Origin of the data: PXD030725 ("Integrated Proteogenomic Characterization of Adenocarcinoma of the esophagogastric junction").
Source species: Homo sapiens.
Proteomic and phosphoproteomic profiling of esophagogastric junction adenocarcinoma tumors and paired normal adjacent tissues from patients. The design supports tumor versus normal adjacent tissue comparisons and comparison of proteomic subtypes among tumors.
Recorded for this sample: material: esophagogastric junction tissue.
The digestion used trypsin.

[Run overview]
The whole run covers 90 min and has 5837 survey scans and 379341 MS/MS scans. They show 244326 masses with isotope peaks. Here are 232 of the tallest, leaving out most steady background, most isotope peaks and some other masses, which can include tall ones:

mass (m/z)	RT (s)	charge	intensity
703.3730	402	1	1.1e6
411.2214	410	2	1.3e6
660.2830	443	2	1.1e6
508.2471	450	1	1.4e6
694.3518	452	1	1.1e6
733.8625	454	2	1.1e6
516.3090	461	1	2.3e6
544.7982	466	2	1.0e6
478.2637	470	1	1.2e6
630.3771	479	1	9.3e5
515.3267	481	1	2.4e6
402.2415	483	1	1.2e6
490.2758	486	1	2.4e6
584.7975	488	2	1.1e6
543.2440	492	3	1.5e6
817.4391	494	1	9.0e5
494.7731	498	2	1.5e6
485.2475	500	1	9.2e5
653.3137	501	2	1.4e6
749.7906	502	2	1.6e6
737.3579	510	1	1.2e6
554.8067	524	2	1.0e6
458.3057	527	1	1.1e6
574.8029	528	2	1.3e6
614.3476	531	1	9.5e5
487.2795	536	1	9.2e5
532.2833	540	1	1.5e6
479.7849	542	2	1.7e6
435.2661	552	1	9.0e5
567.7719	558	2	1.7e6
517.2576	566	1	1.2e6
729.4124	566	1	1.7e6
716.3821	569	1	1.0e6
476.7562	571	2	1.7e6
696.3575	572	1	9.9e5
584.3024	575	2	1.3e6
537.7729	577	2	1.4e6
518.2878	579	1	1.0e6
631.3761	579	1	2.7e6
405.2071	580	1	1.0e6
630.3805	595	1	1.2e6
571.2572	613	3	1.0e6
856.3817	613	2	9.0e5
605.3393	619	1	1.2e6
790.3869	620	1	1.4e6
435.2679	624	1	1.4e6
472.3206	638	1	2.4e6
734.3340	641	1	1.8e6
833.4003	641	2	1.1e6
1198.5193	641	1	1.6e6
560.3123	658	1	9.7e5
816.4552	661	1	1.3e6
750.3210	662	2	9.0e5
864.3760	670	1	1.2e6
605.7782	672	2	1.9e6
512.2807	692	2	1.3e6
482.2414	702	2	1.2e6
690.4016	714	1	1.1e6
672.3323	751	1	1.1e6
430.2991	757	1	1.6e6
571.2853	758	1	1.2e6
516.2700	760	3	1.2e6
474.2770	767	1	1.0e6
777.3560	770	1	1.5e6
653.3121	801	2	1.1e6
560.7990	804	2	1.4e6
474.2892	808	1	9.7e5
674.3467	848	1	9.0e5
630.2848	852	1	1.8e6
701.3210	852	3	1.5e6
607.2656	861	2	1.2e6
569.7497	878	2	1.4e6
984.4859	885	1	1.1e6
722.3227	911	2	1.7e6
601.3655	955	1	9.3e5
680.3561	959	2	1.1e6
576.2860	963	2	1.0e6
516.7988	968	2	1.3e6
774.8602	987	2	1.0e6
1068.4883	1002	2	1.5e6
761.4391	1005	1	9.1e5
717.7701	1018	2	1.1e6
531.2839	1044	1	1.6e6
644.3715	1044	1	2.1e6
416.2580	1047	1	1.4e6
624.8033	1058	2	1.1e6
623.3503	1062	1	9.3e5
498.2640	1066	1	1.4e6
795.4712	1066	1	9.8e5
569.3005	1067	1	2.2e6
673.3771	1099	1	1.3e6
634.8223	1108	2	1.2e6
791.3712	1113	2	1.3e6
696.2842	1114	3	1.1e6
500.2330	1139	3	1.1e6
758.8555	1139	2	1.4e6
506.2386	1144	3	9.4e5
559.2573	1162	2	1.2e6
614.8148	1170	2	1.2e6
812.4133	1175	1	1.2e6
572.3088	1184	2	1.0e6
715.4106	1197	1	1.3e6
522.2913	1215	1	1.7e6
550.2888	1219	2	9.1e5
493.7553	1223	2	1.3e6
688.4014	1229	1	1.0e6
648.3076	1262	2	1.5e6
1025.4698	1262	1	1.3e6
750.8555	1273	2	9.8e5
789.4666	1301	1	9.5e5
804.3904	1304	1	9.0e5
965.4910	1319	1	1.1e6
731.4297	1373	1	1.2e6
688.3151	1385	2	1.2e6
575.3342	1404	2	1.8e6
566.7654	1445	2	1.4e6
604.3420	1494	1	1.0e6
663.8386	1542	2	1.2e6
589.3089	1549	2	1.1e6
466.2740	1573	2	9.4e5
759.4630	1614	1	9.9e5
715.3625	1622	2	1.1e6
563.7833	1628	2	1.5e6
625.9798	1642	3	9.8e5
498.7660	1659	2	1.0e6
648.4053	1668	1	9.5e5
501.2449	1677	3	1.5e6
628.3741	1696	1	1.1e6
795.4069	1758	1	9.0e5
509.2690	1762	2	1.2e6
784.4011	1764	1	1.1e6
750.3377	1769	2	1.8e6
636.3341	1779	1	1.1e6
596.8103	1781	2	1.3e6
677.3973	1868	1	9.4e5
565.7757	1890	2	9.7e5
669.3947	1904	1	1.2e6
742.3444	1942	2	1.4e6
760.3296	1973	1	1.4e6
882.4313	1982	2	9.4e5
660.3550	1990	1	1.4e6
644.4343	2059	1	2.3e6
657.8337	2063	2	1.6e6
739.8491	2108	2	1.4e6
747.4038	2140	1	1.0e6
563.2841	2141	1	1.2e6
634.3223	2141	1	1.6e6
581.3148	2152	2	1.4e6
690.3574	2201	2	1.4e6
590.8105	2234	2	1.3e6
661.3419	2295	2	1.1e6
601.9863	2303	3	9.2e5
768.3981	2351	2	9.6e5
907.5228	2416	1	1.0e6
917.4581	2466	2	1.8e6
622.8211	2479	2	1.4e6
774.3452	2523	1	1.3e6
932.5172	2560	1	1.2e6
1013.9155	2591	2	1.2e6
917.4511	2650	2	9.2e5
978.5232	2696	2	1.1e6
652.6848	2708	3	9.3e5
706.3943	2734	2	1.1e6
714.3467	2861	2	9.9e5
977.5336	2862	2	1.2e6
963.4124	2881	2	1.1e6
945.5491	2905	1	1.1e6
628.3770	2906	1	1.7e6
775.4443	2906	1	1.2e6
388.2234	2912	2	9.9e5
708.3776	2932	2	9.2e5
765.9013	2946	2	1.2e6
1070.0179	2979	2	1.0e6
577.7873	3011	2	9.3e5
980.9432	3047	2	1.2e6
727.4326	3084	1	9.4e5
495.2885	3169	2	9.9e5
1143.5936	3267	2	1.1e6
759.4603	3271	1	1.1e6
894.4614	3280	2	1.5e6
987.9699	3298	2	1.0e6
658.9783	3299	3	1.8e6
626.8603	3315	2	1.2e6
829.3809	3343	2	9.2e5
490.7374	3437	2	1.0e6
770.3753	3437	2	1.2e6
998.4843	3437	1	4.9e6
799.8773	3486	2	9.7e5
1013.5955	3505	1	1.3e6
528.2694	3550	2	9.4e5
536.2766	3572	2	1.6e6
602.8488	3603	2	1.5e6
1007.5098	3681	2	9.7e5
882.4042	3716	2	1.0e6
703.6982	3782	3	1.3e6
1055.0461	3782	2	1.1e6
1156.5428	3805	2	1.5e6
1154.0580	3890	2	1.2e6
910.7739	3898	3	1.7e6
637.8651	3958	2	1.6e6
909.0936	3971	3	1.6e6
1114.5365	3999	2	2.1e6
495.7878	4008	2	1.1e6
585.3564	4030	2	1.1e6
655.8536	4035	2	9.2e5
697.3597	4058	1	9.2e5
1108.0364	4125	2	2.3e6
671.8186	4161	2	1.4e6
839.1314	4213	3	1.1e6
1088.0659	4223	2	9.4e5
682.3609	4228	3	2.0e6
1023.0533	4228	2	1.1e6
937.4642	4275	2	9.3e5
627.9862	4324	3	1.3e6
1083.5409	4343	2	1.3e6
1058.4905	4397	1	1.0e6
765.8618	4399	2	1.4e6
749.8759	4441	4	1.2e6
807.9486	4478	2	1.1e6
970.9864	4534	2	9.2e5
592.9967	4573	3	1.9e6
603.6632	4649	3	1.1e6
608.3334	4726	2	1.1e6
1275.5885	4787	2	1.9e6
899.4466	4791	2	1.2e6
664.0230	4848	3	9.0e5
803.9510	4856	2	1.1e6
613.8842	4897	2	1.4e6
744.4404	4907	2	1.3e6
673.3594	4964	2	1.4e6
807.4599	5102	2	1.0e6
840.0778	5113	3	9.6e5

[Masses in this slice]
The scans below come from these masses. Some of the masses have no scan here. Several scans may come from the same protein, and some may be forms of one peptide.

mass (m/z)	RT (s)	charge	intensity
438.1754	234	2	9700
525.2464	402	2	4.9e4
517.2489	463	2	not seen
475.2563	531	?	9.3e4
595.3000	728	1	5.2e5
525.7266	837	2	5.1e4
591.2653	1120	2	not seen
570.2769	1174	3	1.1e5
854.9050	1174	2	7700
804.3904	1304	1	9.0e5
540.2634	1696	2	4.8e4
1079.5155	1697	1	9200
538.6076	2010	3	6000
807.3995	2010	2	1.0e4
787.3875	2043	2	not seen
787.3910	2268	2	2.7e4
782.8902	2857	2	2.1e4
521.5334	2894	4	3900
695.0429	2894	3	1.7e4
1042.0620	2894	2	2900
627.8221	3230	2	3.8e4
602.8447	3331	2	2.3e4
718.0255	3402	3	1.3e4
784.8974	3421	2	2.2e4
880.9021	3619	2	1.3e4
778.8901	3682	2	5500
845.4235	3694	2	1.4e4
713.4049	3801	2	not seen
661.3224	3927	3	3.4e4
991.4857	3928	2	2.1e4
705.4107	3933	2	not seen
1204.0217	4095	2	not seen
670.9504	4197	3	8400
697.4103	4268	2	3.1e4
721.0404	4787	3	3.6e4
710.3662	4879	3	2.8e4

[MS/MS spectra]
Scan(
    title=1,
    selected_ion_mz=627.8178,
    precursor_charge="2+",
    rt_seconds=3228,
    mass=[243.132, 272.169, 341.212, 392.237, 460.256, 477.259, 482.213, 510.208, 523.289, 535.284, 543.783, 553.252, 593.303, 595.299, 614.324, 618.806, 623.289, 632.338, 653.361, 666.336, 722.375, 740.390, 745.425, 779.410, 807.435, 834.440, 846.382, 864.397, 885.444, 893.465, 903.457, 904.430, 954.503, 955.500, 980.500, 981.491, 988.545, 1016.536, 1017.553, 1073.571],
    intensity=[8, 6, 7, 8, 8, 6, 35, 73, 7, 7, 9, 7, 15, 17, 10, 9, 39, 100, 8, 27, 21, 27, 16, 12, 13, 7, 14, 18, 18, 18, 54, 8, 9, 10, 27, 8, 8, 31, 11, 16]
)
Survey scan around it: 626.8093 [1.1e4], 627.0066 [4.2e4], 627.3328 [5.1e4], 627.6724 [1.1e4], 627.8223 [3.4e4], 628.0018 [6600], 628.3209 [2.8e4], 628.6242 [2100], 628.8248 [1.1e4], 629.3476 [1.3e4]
Fragment assignments: [(618.806, "precursor-H2O++"), (653.361, "b_6+"), (722.375, "b_7-H2O+"), (740.390, "b_7+"), (885.444, "b_8-H2O+"), (903.457, "b_8+"), (988.545, "a_9+"), (1016.536, "b_9+"), (1073.571, "b_10+")]
Proposed peptide: KNEPLASYLGY, probability 99%

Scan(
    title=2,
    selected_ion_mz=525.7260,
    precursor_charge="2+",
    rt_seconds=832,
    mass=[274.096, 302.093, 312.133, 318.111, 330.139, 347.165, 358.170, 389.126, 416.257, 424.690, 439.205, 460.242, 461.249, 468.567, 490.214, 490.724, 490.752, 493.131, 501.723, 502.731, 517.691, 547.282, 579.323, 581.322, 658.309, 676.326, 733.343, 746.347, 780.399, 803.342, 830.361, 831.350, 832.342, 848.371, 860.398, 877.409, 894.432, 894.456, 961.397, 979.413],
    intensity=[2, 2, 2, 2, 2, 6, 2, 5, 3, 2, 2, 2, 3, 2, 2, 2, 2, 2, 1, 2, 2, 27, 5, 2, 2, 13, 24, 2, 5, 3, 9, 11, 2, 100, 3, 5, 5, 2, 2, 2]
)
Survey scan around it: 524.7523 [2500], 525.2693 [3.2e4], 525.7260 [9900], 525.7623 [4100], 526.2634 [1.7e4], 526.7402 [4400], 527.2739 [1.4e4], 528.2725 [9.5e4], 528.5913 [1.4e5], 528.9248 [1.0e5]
Fragment assignments: [(318.111, "b_3+"), (330.139, "y_3-NH3+"), (347.165, "y_3+"), (358.170, "y_7-H2O++"), (389.126, "internal N(deam)GES"), (424.690, "y_8++"), (490.214, "y_9++"), (547.282, "y_5+"), (658.309, "y_6-H2O+"), (676.326, "y_6+"), (733.343, "y_7+"), (830.361, "y_8-H2O+"), (831.350, "y_8-NH3+"), (848.371, "y_8+"), (961.397, "y_9-H2O+"), (979.413, "y_9+")]
Proposed peptide: AMN(deam)GESLDGR, probability 99%

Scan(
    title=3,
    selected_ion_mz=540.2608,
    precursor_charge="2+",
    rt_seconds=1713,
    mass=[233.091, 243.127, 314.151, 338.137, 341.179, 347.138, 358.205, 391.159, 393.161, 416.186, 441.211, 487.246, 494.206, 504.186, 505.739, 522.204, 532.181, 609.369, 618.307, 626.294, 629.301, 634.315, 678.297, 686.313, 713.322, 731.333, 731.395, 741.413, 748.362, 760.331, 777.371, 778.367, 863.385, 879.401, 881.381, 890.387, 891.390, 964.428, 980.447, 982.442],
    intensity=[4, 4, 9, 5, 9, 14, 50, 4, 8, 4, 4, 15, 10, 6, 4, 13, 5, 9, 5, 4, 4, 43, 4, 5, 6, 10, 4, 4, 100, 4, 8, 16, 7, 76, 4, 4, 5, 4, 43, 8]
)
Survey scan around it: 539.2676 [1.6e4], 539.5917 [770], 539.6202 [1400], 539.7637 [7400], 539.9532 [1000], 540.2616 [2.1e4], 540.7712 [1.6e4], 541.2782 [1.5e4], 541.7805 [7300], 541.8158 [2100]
Fragment assignments: [(314.151, "b_3-H2O+"), (341.179, "y_3-NH3+"), (347.138, "internal TMN"), (358.205, "y_3+"), (391.159, "internal NFE"), (487.246, "y_4+"), (494.206, "internal TMNF"), (634.315, "y_5+"), (731.333, "y_6-NH3+"), (748.362, "y_6+"), (879.401, "y_7+"), (980.447, "y_8+")]
Proposed peptide: VTMNFEPNK, probability 99%

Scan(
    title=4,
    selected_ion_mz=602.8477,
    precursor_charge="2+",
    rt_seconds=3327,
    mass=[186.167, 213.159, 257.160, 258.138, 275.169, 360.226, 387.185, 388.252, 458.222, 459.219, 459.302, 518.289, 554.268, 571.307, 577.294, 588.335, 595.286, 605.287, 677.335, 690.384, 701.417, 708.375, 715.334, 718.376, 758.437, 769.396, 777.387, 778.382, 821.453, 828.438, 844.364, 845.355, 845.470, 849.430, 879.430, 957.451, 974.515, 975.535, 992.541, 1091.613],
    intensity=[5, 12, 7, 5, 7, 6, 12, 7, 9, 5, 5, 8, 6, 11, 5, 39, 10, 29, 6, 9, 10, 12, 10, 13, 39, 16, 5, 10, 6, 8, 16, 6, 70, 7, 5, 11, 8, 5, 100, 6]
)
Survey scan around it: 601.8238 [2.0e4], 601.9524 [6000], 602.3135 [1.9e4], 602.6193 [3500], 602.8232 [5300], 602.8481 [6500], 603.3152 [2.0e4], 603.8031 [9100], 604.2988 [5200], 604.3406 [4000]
Fragment assignments: [(213.159, "b_2+"), (257.160, "y_2-H2O+"), (275.169, "y_2+"), (360.226, "b_3+"), (387.185, "internal SGIE"), (388.252, "y_3+"), (571.307, "y_5-NH3+"), (588.335, "y_5+"), (701.417, "y_6+"), (758.437, "y_7+"), (828.438, "y_8-NH3+"), (845.470, "y_8+"), (974.515, "y_9-H2O+"), (992.541, "y_9+"), (1091.613, "y_10+")]
Proposed peptide: LVFSGIEAIQK, probability 99%

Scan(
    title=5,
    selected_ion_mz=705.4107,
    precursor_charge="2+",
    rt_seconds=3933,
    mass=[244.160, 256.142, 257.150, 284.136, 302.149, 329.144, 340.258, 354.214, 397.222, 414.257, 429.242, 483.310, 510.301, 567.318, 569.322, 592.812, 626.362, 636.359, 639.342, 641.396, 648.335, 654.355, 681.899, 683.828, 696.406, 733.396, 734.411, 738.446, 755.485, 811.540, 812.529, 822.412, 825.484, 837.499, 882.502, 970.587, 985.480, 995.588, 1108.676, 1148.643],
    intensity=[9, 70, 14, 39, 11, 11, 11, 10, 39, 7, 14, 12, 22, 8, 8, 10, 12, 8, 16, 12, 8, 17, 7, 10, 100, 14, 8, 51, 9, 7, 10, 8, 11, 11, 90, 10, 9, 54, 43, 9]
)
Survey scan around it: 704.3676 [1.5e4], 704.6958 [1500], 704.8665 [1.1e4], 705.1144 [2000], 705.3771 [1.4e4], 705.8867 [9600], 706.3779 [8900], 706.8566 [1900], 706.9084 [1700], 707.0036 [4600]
Fragment assignments: [(284.136, "b_2-H2O+"), (302.149, "b_2+"), (354.214, "y_3-H2O+"), (397.222, "b_3-H2O+"), (429.242, "y_4+"), (510.301, "b_4-H2O+"), (567.318, "b_5-H2O+"), (641.396, "y_6+"), (654.355, "b_6-H2O+"), (696.406, "precursor-H2O++"), (738.446, "y_7+"), (825.484, "y_8+"), (882.502, "b_8+"), (995.588, "y_10+"), (1108.676, "y_11+"), (1148.643, "b_11-H2O+")]
Proposed peptide: W(ox)VLIGSPLVGQPK, probability 75%

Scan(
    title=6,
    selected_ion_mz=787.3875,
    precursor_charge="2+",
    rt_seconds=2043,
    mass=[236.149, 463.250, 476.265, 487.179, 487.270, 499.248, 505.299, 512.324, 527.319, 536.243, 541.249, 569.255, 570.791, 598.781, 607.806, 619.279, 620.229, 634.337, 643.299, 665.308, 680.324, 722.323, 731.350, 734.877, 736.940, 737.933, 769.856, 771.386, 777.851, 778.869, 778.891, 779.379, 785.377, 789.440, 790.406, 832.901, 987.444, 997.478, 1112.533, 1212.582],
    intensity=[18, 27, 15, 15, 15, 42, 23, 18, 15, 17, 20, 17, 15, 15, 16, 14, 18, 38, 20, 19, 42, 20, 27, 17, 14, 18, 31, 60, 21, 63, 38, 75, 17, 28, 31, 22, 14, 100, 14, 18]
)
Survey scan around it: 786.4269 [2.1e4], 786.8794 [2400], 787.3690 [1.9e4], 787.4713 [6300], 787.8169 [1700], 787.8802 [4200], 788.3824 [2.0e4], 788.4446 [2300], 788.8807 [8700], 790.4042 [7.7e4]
Fragment assignments: [(463.250, "b_4+"), (476.265, "y_4+"), (499.248, "y_9++"), (541.249, "b_10-NH3++"), (634.337, "y_6+"), (680.324, "y_12++"), (771.386, "y_7+"), (778.891, "precursor-NH3++"), (785.377, "b_7-H2O+"), (997.478, "y_9+"), (1212.582, "y_11+")]
Proposed peptide: ITFTNPEHASVAMR, probability 99%

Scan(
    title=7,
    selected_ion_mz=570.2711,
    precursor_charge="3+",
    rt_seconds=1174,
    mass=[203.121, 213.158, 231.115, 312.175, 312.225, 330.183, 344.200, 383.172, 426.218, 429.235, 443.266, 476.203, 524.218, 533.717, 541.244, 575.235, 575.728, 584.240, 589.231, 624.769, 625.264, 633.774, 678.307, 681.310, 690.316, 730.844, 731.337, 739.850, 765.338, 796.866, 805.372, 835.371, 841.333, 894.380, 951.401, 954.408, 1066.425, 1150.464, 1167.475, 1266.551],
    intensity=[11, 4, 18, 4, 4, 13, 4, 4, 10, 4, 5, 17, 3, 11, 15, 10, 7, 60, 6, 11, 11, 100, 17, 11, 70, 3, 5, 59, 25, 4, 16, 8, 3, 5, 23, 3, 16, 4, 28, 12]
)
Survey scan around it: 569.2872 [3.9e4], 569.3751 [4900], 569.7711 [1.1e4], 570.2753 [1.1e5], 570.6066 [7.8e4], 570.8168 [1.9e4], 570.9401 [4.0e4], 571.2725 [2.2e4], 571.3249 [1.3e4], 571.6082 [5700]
Fragment assignments: [(203.121, "a_2+"), (213.158, "internal VI"), (231.115, "b_2+"), (312.175, "y_2+"), (312.225, "internal VIV"), (330.183, "b_3+"), (344.200, "internal MVI"), (383.172, "y_6++"), (426.218, "y_3+"), (429.235, "internal IVTD"), (443.266, "b_4+"), (476.203, "y_8++"), (524.218, "y_4-NH3+"), (533.717, "y_9++"), (541.244, "y_4+"), (575.235, "y_10-H2O++"), (575.728, "y_10-NH3++"), (584.240, "y_10++"), (624.769, "y_11-H2O++"), (625.264, "y_11-NH3++"), (633.774, "y_11++"), (678.307, "y_5+"), (681.310, "y_12-H2O++"), (690.316, "y_12++"), (730.844, "y_13-H2O++"), (731.337, "y_13-NH3++"), (739.850, "y_13++"), (765.338, "y_6+"), (796.866, "y_14-NH3++"), (805.372, "y_14++"), (894.380, "y_7+"), (951.401, "y_8+"), (1066.425, "y_9+"), (1167.475, "y_10+"), (1266.551, "y_11+")]
Proposed peptide: VMVIVTDGESHDNHR, probability 99%

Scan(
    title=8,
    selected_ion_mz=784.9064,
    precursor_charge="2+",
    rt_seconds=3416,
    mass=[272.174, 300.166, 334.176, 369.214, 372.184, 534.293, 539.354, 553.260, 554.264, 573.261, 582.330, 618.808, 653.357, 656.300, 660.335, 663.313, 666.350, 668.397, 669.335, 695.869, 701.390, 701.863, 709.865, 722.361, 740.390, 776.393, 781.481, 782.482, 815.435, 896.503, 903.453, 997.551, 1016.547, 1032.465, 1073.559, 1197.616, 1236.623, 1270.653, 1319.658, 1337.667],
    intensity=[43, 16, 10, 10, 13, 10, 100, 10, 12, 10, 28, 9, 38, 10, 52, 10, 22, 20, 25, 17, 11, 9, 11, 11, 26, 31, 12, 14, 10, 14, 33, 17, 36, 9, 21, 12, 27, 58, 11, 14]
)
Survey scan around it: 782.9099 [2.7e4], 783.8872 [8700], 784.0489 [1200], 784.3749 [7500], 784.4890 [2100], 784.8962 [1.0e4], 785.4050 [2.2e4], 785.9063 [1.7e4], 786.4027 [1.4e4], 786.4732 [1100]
Against scan 1, the neutral mass is about 314.18 Da heavier. Recurring here: that scan's b_6+, b_7+, b_8+, b_9+ and b_10+.
Fragment assignments: [(334.176, "internal YLG"), (369.214, "internal PLAS"), (372.184, "b_3+"), (553.260, "y_5+"), (582.330, "b_5+"), (618.808, "b_11++"), (653.357, "b_6+"), (660.335, "b_12-H2O++"), (666.350, "y_6+"), (669.335, "b_12++"), (709.865, "b_13-H2O++"), (740.390, "b_7+"), (776.393, "precursor-NH3++"), (903.453, "b_8+"), (1016.547, "b_9+"), (1073.559, "b_10+"), (1197.616, "y_11+"), (1236.623, "b_11+"), (1319.658, "b_12-H2O+"), (1337.667, "b_12+")]
Proposed peptide: KNEPLASYLGYTVN, probability 99%

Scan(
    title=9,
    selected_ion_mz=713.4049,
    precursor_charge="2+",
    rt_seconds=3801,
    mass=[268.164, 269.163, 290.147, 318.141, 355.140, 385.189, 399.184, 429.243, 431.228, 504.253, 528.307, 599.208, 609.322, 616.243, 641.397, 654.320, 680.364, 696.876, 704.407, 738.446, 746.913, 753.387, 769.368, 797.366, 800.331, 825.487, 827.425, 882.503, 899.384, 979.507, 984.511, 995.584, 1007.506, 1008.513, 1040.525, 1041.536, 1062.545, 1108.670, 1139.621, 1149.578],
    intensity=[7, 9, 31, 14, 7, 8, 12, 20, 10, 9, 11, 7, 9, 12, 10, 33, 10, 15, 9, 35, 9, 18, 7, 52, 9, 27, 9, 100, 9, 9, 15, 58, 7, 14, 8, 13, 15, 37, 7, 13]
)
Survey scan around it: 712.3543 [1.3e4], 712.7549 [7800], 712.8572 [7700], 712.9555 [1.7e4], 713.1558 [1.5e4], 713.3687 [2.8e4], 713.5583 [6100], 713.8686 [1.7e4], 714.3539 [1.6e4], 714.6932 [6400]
Fragment assignments: [(290.147, "a_2+"), (318.141, "b_2+"), (429.243, "y_4+"), (431.228, "b_3+"), (528.307, "y_5+"), (641.397, "y_6+"), (704.407, "precursor-H2O++"), (738.446, "y_7+"), (825.487, "y_8+"), (882.503, "y_9+"), (995.584, "y_10+"), (1108.670, "y_11+")]
Proposed peptide: W(diox)VLIGSPLVGQPK, probability 85%

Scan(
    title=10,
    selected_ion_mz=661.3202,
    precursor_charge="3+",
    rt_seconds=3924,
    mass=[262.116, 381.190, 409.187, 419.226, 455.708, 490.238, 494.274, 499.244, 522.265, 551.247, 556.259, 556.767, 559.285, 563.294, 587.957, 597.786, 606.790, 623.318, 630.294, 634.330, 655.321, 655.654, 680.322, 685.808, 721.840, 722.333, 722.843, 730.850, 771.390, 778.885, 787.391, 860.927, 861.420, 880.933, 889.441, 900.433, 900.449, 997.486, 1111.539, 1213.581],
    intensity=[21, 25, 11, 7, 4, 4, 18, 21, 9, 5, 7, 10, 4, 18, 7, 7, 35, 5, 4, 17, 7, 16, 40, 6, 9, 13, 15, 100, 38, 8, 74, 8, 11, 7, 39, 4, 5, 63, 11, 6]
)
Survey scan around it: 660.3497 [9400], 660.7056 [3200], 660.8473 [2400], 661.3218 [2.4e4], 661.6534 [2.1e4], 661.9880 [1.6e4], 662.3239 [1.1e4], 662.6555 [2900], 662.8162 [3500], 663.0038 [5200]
Relative to scan 6, this peptide measures about 408.18 Da heavier. The peaks in common include that scan's y_6+, y_7+, y_9+, y_9++ and y_12++.
Fragment assignments: [(262.116, "b_3+"), (381.190, "a_4+"), (409.187, "b_4+"), (419.226, "internal GFIT"), (490.238, "y_9-H2O++"), (494.274, "a_5+"), (499.244, "y_9++"), (522.265, "b_5+"), (556.259, "y_10++"), (563.294, "y_5+"), (597.786, "y_11-H2O++"), (606.790, "y_11++"), (623.318, "b_6+"), (634.330, "y_6+"), (655.321, "precursor-H2O+++"), (655.654, "precursor-NH3+++"), (680.322, "y_12++"), (721.840, "y_13-H2O++"), (722.333, "y_13-NH3++"), (730.850, "y_13++"), (771.390, "y_7+"), (778.885, "y_14-NH3++"), (787.391, "y_14++"), (860.927, "y_15++"), (880.933, "y_16-NH3++"), (889.441, "y_16++"), (900.433, "y_8+"), (997.486, "y_9+"), (1111.539, "y_10+")]
Proposed peptide: GFGFITFTNPEHASVAMR, probability 99%

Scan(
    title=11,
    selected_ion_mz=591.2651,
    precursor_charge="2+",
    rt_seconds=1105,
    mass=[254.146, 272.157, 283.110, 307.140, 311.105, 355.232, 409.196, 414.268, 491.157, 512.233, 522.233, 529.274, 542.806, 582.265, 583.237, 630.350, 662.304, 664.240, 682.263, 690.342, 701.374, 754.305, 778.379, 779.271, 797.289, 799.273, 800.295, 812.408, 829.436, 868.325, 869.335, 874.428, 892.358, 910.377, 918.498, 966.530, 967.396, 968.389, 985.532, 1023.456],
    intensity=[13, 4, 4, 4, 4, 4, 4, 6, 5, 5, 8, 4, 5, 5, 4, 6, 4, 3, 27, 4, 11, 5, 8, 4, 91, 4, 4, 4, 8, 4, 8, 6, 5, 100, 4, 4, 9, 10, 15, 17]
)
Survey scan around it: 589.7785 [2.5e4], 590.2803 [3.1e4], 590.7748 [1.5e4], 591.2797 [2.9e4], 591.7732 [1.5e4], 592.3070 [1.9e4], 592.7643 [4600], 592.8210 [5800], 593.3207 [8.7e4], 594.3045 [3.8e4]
Fragment assignments: [(254.146, "b_3-H2O+"), (272.157, "b_3+"), (307.140, "y_2+"), (491.157, "internal DC(cam)NT"), (512.233, "y_8++"), (522.233, "y_4+"), (582.265, "precursor-H2O++"), (682.263, "y_5+"), (779.271, "y_6-H2O+"), (797.289, "y_6+"), (892.358, "y_7-H2O+"), (910.377, "y_7+"), (1023.456, "y_8+")]
Proposed peptide: GTILDC(cam)NTC(cam)K, probability 99%

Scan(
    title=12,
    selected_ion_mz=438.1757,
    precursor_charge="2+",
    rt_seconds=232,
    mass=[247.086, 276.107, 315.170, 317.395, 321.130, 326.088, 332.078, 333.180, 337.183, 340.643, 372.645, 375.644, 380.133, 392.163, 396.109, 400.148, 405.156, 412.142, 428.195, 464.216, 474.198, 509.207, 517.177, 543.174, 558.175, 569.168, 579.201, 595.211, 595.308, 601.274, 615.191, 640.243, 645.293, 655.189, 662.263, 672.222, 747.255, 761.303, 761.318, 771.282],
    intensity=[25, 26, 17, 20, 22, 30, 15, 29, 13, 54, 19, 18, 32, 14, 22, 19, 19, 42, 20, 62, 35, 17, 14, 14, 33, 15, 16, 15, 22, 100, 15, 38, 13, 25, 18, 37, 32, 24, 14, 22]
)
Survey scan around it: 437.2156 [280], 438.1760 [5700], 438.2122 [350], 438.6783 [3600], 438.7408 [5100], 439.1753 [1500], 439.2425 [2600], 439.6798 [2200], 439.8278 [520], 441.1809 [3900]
Fragment assignments: [(247.086, "a_2+"), (315.170, "y_3-H2O+"), (333.180, "y_3+"), (372.645, "y_6-NH3++"), (412.142, "b_3+"), (464.216, "y_4+"), (543.174, "b_4+"), (558.175, "internal C(cam)HME"), (601.274, "y_5+"), (655.189, "b_5-NH3+"), (672.222, "b_5+"), (761.303, "y_6+")]
Proposed peptide: NC(cam)HMEGK, probability 99%

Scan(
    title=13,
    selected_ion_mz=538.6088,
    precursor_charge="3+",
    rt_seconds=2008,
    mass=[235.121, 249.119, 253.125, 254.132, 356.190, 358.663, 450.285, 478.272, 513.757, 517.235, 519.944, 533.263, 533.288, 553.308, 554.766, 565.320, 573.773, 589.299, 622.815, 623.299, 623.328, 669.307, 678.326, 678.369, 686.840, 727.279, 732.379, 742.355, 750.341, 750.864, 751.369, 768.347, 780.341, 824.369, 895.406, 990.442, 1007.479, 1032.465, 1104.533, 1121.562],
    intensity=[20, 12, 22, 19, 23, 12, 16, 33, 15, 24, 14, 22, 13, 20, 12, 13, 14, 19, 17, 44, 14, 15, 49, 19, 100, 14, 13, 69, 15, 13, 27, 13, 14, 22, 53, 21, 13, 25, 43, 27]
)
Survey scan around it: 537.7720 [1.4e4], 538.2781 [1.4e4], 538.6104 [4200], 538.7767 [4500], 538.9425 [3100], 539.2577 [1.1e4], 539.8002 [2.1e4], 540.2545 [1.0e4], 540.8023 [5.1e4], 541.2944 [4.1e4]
Fragment assignments: [(253.125, "y_2+"), (356.190, "internal QQV"), (622.815, "y_12++"), (623.299, "y_5+"), (678.326, "y_13-NH3++"), (686.840, "y_13++"), (742.355, "y_14-NH3++"), (750.864, "y_14++"), (824.369, "y_8+"), (895.406, "y_9+"), (1032.465, "y_10+")]
Proposed peptide: LQQVLHAGSGPC(cam)LPH, probability 99%

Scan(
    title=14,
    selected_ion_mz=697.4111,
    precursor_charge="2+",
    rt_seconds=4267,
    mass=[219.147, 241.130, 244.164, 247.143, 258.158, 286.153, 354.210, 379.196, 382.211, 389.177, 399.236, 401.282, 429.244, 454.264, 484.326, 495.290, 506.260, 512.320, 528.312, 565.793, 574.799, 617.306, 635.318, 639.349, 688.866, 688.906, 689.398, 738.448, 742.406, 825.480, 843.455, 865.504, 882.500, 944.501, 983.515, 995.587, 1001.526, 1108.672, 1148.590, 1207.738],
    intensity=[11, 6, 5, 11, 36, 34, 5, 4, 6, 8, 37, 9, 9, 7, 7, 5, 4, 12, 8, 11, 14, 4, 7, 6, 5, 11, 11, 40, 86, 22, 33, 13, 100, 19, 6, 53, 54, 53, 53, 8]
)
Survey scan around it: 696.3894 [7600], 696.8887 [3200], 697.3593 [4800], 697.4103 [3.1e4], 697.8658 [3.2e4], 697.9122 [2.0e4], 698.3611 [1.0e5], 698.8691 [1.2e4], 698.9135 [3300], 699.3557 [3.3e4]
Against scan 9, the neutral mass is about 31.99 Da lighter. The peaks in common include that scan's y_4+, y_5+, y_7+, y_8+, y_9+, y_10+ and y_11+. Shifted by that mass: that scan's b_2+ to 286.153, b_3+ to 399.236.
Fragment assignments: [(244.164, "y_2+"), (258.158, "a_2+"), (286.153, "b_2+"), (354.210, "y_3-H2O+"), (399.236, "b_3+"), (429.244, "y_4+"), (484.326, "a_4+"), (495.290, "internal PLVGQ"), (512.320, "b_4+"), (528.312, "y_5+"), (688.906, "precursor-NH3++"), (738.448, "y_7+"), (825.480, "y_8+"), (882.500, "y_9+"), (995.587, "y_10+"), (1108.672, "y_11+"), (1207.738, "y_12+")]
Proposed peptide: WVLIGSPLVGQPK, probability 99%

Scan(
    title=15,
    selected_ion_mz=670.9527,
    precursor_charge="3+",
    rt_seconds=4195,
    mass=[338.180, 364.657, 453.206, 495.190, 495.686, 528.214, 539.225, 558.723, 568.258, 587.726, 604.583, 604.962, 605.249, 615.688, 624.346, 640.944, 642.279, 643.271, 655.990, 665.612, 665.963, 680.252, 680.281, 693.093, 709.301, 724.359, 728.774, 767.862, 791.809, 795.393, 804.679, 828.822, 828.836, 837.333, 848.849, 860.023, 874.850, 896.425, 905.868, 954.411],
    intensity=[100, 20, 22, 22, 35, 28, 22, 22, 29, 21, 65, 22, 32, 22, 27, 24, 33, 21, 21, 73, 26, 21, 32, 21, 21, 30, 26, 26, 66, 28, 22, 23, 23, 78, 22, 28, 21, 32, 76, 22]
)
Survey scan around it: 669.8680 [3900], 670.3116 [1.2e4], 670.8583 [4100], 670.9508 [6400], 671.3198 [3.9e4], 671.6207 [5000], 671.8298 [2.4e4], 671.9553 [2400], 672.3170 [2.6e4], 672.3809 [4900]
Fragment assignments: none
Proposed peptide: unassigned

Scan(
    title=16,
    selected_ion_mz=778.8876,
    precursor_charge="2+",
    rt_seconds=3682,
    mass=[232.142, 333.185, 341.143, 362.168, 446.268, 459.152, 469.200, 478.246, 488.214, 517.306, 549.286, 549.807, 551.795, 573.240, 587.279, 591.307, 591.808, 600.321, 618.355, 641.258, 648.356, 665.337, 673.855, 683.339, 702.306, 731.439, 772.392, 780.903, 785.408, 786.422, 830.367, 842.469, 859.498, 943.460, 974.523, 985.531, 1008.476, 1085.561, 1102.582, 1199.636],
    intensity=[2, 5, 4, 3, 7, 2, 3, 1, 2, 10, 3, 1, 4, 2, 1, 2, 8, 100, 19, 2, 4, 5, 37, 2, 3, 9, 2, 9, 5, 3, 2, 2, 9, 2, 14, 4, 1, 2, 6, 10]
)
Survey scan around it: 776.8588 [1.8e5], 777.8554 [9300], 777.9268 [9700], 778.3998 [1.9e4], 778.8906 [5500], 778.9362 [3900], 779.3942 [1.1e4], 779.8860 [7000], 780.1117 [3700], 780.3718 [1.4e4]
Fragment assignments: [(459.152, "b_4+"), (478.246, "y_4+"), (549.286, "y_5+"), (549.807, "y_10++"), (641.258, "b_6-H2O+"), (648.356, "y_6+"), (785.408, "y_7+"), (985.531, "y_9+"), (1008.476, "b_9+")]
Proposed peptide: C(pyrocam)ISDLSLHVATTEK, probability 35%

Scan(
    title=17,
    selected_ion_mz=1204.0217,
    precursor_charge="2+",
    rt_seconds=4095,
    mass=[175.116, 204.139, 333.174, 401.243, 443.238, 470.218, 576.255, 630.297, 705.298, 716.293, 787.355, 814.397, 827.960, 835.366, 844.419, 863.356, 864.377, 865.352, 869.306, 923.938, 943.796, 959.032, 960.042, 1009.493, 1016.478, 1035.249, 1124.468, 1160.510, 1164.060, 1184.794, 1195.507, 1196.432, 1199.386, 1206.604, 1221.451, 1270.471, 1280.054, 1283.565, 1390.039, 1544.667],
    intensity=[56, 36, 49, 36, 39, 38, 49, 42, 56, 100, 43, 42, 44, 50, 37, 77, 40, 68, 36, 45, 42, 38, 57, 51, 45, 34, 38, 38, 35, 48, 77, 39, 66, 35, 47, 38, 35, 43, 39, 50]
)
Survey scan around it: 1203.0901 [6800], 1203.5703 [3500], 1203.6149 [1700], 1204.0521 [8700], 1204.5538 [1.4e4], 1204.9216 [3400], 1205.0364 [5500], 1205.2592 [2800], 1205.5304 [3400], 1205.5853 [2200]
Fragment assignments: [(333.174, "y_3+"), (470.218, "b_5+"), (576.255, "y_5+"), (705.298, "y_6+"), (716.293, "b_7+"), (863.356, "b_8+"), (1124.468, "y_9+"), (1160.510, "y_20++"), (1195.507, "precursor-NH3++"), (1283.565, "b_12+"), (1544.667, "y_13+")]
Proposed peptide: SGPVEDMFGYTVQQYENEEGK, probability 85%

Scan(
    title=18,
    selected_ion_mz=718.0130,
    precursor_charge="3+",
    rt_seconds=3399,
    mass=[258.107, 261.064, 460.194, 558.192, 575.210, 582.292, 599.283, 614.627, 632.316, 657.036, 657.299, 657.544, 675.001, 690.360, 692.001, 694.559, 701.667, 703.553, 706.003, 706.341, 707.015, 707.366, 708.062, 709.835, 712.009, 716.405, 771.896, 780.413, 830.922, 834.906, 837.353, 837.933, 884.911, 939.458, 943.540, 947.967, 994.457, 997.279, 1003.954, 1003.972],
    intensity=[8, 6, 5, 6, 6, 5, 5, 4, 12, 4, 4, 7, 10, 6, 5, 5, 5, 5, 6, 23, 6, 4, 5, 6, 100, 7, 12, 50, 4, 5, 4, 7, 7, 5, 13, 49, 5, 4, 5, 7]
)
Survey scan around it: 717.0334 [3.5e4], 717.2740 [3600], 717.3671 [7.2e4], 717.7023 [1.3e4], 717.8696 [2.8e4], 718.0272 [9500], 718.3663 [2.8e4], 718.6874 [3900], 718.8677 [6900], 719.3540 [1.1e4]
Fragment assignments: [(258.107, "b_2+"), (575.210, "b_5-H2O+"), (632.316, "y_16+++"), (675.001, "y_17+++"), (712.009, "precursor-H2O+++"), (716.405, "y_6+"), (771.896, "y_13-NH3++"), (780.413, "y_13++"), (837.353, "b_7+"), (837.933, "y_14++"), (884.911, "b_15-NH3++"), (939.458, "y_16-NH3++"), (943.540, "y_8+"), (947.967, "y_16++"), (994.457, "b_17-H2O++")]
Proposed peptide: EQGYDPFKEDLNHLVGYK, probability 90%

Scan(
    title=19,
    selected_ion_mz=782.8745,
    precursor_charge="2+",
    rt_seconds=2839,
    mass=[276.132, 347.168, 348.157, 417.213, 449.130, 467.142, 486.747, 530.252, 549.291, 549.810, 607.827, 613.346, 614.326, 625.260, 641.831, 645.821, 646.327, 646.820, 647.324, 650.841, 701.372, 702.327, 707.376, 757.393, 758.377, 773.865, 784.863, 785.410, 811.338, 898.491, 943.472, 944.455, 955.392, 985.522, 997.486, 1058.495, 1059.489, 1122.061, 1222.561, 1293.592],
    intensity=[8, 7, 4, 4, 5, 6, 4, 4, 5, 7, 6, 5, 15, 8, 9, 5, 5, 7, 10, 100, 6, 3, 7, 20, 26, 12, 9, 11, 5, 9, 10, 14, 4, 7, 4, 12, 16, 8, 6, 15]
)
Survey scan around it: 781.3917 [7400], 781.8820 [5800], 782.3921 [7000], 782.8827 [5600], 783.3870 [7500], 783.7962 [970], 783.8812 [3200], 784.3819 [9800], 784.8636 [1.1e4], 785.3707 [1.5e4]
Fragment assignments: [(449.130, "b_4-H2O+"), (467.142, "b_4+"), (549.291, "y_5+"), (549.810, "y_10++"), (641.831, "y_12-H2O++"), (650.841, "y_12++"), (707.376, "y_13++"), (773.865, "precursor-H2O++"), (785.410, "y_7+"), (898.491, "y_8+"), (985.522, "y_9+")]
Proposed peptide: C(triox)ISDLSLHVATTEK, probability 90%

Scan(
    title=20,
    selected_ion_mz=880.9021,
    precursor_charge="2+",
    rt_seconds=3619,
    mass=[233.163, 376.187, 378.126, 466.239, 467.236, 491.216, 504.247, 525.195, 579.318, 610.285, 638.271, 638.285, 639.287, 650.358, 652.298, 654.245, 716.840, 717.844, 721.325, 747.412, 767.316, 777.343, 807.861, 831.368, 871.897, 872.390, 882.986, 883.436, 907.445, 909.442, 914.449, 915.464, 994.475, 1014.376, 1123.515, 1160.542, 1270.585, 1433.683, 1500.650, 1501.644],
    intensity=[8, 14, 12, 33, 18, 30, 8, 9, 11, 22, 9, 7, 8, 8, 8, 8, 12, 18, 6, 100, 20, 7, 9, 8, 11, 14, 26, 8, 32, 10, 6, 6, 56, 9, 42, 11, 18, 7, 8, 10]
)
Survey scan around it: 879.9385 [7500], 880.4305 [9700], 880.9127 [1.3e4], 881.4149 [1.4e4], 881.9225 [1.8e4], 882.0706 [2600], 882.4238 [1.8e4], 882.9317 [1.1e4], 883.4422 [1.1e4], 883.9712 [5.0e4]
Fragment assignments: [(233.163, "a_2+"), (376.187, "b_3+"), (378.126, "internal DDF"), (466.239, "y_3+"), (491.216, "b_4+"), (579.318, "y_4+"), (610.285, "a_5+"), (638.285, "b_5+"), (650.358, "y_5+"), (747.412, "y_6+"), (767.316, "b_6+"), (871.897, "precursor-H2O++"), (872.390, "precursor-NH3++"), (907.445, "y_7+"), (994.475, "y_8+"), (1014.376, "b_8+"), (1123.515, "y_9+"), (1270.585, "y_10+"), (1500.650, "y_12+"), (1501.644, "y_12+ 13C")]
Proposed peptide: FLDDFESC(cam)PALYQR, probability 99%

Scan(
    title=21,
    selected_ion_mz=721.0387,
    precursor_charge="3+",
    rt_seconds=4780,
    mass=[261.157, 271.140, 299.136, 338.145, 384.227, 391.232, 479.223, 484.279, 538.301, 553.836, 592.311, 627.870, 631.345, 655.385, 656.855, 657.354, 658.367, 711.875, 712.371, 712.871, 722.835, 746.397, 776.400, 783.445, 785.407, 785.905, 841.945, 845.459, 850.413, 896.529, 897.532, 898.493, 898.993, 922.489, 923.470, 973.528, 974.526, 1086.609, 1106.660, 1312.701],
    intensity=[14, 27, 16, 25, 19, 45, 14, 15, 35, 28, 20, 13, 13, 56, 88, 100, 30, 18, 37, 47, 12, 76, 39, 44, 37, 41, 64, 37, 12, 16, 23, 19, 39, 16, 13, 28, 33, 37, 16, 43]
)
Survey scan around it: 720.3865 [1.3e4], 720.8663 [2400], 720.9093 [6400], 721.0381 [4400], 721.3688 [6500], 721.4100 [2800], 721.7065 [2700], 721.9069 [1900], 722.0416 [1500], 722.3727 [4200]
Fragment assignments: [(338.145, "a_2+"), (391.232, "y_3+"), (479.223, "b_3+"), (484.279, "internal LLEQ"), (538.301, "y_4+"), (592.311, "b_4+"), (656.855, "y_11++"), (657.354, "y_11++ 13C"), (711.875, "y_12-H2O++"), (712.371, "y_12-NH3++"), (712.871, "y_12-NH3++ 13C"), (746.397, "y_6+"), (776.400, "y_13-H2O++"), (785.407, "y_13++"), (785.905, "y_13++ 13C"), (841.945, "y_14++"), (845.459, "y_7+"), (898.493, "y_15++"), (898.993, "y_15++ 13C"), (973.528, "y_8+"), (974.526, "y_8+ 13C"), (1086.609, "y_9+"), (1312.701, "y_11+")]
Proposed peptide: W(diox)FLLEQPEIQVAHFPFK, probability 85%

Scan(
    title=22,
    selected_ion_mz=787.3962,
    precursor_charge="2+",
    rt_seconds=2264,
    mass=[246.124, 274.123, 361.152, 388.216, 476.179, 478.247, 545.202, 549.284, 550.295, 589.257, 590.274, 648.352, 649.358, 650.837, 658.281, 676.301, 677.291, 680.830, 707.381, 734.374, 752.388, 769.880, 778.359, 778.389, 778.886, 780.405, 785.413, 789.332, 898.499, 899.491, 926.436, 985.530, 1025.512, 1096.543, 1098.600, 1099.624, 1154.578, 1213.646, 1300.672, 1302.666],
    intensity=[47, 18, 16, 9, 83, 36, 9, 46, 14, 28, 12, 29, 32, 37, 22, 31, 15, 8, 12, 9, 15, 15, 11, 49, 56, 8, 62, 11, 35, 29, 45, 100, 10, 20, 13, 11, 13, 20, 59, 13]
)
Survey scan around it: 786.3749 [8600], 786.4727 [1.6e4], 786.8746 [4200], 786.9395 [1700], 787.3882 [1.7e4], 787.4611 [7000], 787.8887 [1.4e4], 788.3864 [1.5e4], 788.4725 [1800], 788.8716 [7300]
Relative to scan 19, this peptide measures about 9.04 Da heavier. Shared peaks include that scan's y_5+, y_7+, y_8+, y_9+, y_12++ and y_13++. Moved by the same mass: scan 19's b_4+ to 476.179.
Fragment assignments: [(246.124, "a_2+"), (274.123, "b_2+"), (361.152, "b_3+"), (476.179, "b_4+"), (478.247, "y_4+"), (549.284, "y_5+"), (589.257, "b_5+"), (648.352, "y_6+"), (650.837, "y_12++"), (658.281, "b_6-H2O+"), (676.301, "b_6+"), (707.381, "y_13++"), (778.389, "precursor-H2O++"), (778.886, "precursor-NH3++"), (785.413, "y_7+"), (898.499, "y_8+"), (926.436, "b_8+"), (985.530, "y_9+"), (1025.512, "b_9+"), (1096.543, "b_10+"), (1098.600, "y_10+"), (1213.646, "y_11+"), (1300.672, "y_12+")]
Proposed peptide: C(cam)ISDLSLHVATTEK, probability 99%

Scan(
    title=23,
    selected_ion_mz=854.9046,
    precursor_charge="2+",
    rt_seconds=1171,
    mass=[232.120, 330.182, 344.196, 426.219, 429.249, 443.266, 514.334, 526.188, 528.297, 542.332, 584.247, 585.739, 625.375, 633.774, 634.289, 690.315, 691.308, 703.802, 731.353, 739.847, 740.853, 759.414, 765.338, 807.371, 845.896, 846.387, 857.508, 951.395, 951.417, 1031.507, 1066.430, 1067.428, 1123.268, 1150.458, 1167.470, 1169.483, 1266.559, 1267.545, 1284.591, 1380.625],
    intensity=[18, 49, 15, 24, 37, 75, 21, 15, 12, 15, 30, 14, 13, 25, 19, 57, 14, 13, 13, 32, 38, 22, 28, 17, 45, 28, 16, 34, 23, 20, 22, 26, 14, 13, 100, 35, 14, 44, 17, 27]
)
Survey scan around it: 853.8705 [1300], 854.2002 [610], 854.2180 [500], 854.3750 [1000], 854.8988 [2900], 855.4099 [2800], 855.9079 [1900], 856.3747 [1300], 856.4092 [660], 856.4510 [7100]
The same neutral mass as scan 7, in a different charge state and at about the same time. Shared peaks include that scan's y_8+, y_9+, y_10+, y_10++, y_11+, y_11++, y_12++ and y_13++.
Fragment assignments: [(330.182, "b_3+"), (344.196, "internal MVI"), (426.219, "y_3+"), (443.266, "b_4+"), (542.332, "b_5+"), (584.247, "y_10++"), (625.375, "b_6-H2O+"), (633.774, "y_11++"), (690.315, "y_12++"), (731.353, "y_13-NH3++"), (739.847, "y_13++"), (765.338, "y_6+"), (845.896, "precursor-H2O++"), (846.387, "precursor-NH3++"), (951.395, "y_8+"), (1031.507, "b_10+"), (1066.430, "y_9+"), (1067.428, "y_9+ 13C"), (1150.458, "y_10-NH3+"), (1167.470, "y_10+"), (1266.559, "y_11+"), (1380.625, "b_13-NH3+")]
Proposed peptide: VMVIVTDGESHDNHR, probability 99%

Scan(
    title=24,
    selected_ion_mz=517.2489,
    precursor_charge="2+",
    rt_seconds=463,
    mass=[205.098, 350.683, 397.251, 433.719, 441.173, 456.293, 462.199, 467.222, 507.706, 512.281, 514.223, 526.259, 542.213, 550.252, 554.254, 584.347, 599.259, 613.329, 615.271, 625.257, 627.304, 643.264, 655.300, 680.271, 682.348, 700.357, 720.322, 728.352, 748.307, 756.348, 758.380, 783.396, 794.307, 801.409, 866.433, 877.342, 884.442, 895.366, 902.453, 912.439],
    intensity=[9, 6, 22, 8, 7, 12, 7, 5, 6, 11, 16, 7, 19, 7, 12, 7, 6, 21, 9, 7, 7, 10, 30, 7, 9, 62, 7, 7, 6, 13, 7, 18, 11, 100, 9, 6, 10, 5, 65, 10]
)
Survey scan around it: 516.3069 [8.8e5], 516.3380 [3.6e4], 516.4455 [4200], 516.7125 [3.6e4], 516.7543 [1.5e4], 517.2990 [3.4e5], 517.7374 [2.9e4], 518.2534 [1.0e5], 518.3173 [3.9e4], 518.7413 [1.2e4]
Fragment assignments: [(205.098, "a_2+"), (350.683, "y_6++"), (397.251, "y_3+"), (441.173, "internal STDH"), (467.222, "internal TDHL"), (512.281, "y_4+"), (613.329, "y_5+"), (682.348, "y_6-H2O+"), (700.357, "y_6+"), (783.396, "y_7-H2O+"), (801.409, "y_7+"), (884.442, "y_8-H2O+"), (902.453, "y_8+")]
Proposed peptide: MTTSTDHLK, probability 99%

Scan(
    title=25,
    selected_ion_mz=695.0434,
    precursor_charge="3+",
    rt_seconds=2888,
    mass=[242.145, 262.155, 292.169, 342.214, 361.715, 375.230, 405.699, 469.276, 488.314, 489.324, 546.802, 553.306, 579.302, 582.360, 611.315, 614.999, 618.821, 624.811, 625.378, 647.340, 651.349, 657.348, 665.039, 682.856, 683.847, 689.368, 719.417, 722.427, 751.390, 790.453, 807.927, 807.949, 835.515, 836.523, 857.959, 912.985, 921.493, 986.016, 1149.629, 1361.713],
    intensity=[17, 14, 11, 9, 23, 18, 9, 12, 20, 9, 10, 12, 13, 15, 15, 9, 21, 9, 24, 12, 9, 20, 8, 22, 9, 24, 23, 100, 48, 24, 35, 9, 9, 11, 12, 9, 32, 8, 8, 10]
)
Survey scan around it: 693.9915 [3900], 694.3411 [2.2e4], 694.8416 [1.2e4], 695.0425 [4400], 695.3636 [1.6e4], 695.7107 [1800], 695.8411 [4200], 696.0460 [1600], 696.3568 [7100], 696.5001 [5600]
Fragment assignments: [(242.145, "b_2+"), (262.155, "y_2+"), (342.214, "a_3+"), (361.715, "y_6++"), (375.230, "y_3+"), (469.276, "b_4+"), (488.314, "y_4+"), (546.802, "y_9++"), (582.360, "b_5+"), (618.821, "y_11++"), (624.811, "b_12++"), (625.378, "y_5+"), (647.340, "y_12++"), (657.348, "y_18+++"), (682.856, "y_13++"), (689.368, "precursor-NH3+++"), (719.417, "b_6+"), (722.427, "y_6+"), (751.390, "y_14++"), (790.453, "b_7+"), (807.927, "y_15++"), (835.515, "y_7+"), (912.985, "y_17-NH3++"), (921.493, "y_17++"), (1149.629, "y_10+"), (1361.713, "b_13+")]
Proposed peptide: LQQVLHAGSGPC(cam)LPHLLSR, probability 99%

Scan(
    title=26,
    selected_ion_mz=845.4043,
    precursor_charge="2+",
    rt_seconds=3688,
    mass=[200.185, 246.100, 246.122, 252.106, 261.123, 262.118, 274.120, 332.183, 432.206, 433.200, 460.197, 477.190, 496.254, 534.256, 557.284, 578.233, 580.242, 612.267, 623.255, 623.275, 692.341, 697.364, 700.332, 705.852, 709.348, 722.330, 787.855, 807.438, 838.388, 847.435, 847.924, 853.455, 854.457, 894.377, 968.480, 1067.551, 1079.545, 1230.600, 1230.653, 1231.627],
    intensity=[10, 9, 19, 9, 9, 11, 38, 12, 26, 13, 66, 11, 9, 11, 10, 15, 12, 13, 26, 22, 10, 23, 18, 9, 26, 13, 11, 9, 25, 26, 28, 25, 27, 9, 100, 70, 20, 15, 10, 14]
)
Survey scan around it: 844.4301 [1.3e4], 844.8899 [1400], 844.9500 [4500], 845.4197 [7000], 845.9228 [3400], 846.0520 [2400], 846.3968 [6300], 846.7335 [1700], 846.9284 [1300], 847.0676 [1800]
Fragment assignments: none
Proposed peptide: no peptide assigned

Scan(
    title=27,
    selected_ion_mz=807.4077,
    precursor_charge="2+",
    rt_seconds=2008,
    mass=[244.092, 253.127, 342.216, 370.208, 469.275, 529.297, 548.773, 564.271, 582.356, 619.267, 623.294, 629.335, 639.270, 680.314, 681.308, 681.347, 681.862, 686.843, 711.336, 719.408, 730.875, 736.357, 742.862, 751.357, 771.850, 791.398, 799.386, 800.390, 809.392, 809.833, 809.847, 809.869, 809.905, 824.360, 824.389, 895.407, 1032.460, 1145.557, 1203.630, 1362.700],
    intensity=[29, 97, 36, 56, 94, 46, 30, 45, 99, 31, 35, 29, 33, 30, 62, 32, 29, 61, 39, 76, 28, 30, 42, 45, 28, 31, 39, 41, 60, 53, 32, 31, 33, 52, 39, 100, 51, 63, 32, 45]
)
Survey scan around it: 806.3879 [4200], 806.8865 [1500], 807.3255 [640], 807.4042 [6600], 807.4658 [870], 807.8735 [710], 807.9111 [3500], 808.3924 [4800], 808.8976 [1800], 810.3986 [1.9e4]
The same neutral mass as scan 13, at another charge and at about the same time. The peaks in common include that scan's y_2+, y_5+, y_8+, y_9+, y_10+ and y_13++.
Fragment assignments: [(253.127, "y_2+"), (342.216, "a_3+"), (370.208, "b_3+"), (469.275, "b_4+"), (564.271, "y_11-H2O++"), (582.356, "b_5+"), (623.294, "y_5+"), (680.314, "y_6+"), (681.347, "b_13++"), (686.843, "y_13++"), (719.408, "b_6+"), (824.360, "y_8+"), (895.407, "y_9+"), (1032.460, "y_10+"), (1145.557, "y_11+")]
Proposed peptide: LQQVLHAGSGPC(cam)LPH, probability 99%

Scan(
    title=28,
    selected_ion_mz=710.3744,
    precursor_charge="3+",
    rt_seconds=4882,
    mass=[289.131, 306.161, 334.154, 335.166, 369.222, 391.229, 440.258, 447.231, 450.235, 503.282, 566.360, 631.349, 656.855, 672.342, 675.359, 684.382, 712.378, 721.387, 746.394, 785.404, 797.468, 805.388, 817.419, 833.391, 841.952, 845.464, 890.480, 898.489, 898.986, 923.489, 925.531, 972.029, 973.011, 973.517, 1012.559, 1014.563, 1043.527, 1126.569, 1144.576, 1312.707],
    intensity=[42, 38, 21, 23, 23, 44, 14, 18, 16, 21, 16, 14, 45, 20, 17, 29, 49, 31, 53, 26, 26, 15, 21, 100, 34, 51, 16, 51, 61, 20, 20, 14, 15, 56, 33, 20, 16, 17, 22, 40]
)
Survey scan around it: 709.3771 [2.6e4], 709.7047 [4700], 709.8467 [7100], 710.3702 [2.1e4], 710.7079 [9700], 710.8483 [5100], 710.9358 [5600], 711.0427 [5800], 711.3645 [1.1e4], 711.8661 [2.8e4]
Compared with scan 21, the neutral mass is about 31.99 Da lighter. The peaks in common include scan 21's y_6+, y_7+, y_8+, y_11+, y_11++, y_13++, y_14++ and y_15++. Moved by the same mass: that scan's b_3+ to 447.231.
Fragment assignments: [(306.161, "a_2+"), (334.154, "b_2+"), (391.229, "y_3+"), (447.231, "b_3+"), (503.282, "internal FLLE"), (656.855, "y_11++"), (675.359, "y_5+"), (712.378, "y_12-NH3++"), (746.394, "y_6+"), (785.404, "y_13++"), (817.419, "b_6+"), (841.952, "y_14++"), (845.464, "y_7+"), (898.489, "y_15++"), (898.986, "y_15++ 13C"), (972.029, "y_16++"), (973.517, "y_8+"), (1043.527, "b_8+"), (1312.707, "y_11+")]
Proposed peptide: WFLLEQPEIQVAHFPFK, probability 99%

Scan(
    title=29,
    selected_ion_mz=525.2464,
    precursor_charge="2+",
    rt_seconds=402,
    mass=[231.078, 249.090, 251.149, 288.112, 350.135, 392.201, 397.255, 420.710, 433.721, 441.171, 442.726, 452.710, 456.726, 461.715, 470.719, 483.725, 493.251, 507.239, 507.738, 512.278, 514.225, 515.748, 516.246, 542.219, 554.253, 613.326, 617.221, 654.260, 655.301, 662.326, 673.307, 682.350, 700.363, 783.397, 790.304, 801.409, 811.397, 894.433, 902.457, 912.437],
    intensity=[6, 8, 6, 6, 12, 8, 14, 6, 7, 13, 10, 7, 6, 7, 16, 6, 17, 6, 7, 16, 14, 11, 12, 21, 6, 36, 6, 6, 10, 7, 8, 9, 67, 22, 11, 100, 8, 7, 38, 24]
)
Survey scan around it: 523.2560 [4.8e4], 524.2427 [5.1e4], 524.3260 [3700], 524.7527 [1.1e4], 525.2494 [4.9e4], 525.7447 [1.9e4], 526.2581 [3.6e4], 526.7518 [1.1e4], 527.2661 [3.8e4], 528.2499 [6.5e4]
Relative to scan 24, the neutral mass is about 15.99 Da heavier. Shared peaks include scan 24's y_3+, y_4+, y_5+, y_6+, y_7+ and y_8+.
Fragment assignments: [(231.078, "b_2-H2O+"), (249.090, "b_2+"), (251.149, "internal HL"), (350.135, "b_3+"), (392.201, "y_7-H2O++"), (397.255, "y_3+"), (441.171, "internal STDH"), (442.726, "y_8-H2O++"), (493.251, "precursor-CH4SO++"), (512.278, "y_4+"), (516.246, "precursor-H2O++"), (613.326, "y_5+"), (682.350, "y_6-H2O+"), (700.363, "y_6+"), (783.397, "y_7-H2O+"), (790.304, "b_7+"), (801.409, "y_7+"), (902.457, "y_8+")]
Proposed peptide: M(ox)TTSTDHLK, probability 99%

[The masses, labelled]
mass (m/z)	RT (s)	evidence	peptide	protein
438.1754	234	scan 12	NC(cam)HMEGK	ITGA1
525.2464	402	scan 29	M(ox)TTSTDHLK	ITGA1
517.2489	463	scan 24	MTTSTDHLK	ITGA1
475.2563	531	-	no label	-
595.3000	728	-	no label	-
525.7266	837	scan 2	AMN(deam)GESLDGR	RBM3
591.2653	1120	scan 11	GTILDC(cam)NTC(cam)K	ITGA1
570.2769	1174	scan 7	VMVIVTDGESHDNHR	ITGA1
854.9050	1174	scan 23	VMVIVTDGESHDNHR	ITGA1
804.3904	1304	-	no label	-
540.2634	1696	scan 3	VTMNFEPNK	ITGA1
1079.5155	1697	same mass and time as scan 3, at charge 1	VTMNFEPNK	ITGA1
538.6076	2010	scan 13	LQQVLHAGSGPC(cam)LPH	SERPINF2
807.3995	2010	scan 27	LQQVLHAGSGPC(cam)LPH	SERPINF2
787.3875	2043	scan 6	ITFTNPEHASVAMR	RBM3
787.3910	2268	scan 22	C(cam)ISDLSLHVATTEK	ITGA1
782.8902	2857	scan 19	C(triox)ISDLSLHVATTEK	ITGA1
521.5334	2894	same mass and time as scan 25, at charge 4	LQQVLHAGSGPC(cam)LPHLLSR	SERPINF2
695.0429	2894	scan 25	LQQVLHAGSGPC(cam)LPHLLSR	SERPINF2
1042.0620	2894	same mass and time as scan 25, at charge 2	LQQVLHAGSGPC(cam)LPHLLSR	SERPINF2
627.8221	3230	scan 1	KNEPLASYLGY	ITGA1
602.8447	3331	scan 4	LVFSGIEAIQK	ITGA1
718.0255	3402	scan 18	EQGYDPFKEDLNHLVGYK	NUDT15
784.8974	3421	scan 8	KNEPLASYLGYTVN	ITGA1
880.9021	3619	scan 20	FLDDFESC(cam)PALYQR	GGACT
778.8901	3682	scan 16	C(pyrocam)ISDLSLHVATTEK (only a guess)	ITGA1, if the peptide is right
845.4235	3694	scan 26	no label	-
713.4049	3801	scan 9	W(diox)VLIGSPLVGQPK	ITGA1
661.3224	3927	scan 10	GFGFITFTNPEHASVAMR	RBM3
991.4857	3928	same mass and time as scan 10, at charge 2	GFGFITFTNPEHASVAMR	RBM3
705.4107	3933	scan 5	W(ox)VLIGSPLVGQPK (uncertain)	ITGA1, if the peptide is right
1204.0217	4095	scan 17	SGPVEDMFGYTVQQYENEEGK	ITGA1
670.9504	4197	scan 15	no label	-
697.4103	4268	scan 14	WVLIGSPLVGQPK	ITGA1
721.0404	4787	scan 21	W(diox)FLLEQPEIQVAHFPFK	SERPINF2
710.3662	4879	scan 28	WFLLEQPEIQVAHFPFK	SERPINF2

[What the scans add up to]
- Scans 1, 3, 4, 7, 8, 9, 11, 12, 14, 17, 19, 22, 23, 24 and 29: 11 peptides of Integrin alpha-1 (ITGA1, P56199). These scans cover residues 40-73, 275-289, 428-441, 672-680, 687-693, 814-827, 865-875, 1047-1055 and 1057-1066 of its 1179 residues. Scans 5 and 16 may belong here too.
- Scans 2, 6 and 10: 3 peptides of RNA-binding protein 3 (RBM3, P98179). These scans cover residues 48-75 of its 157 residues.
- Scans 13, 21, 25, 27 and 28: 3 peptides of Alpha-2-antiplasmin (SERPINF2, P08697). These scans cover residues 132-150 and 277-293 of its 491 residues.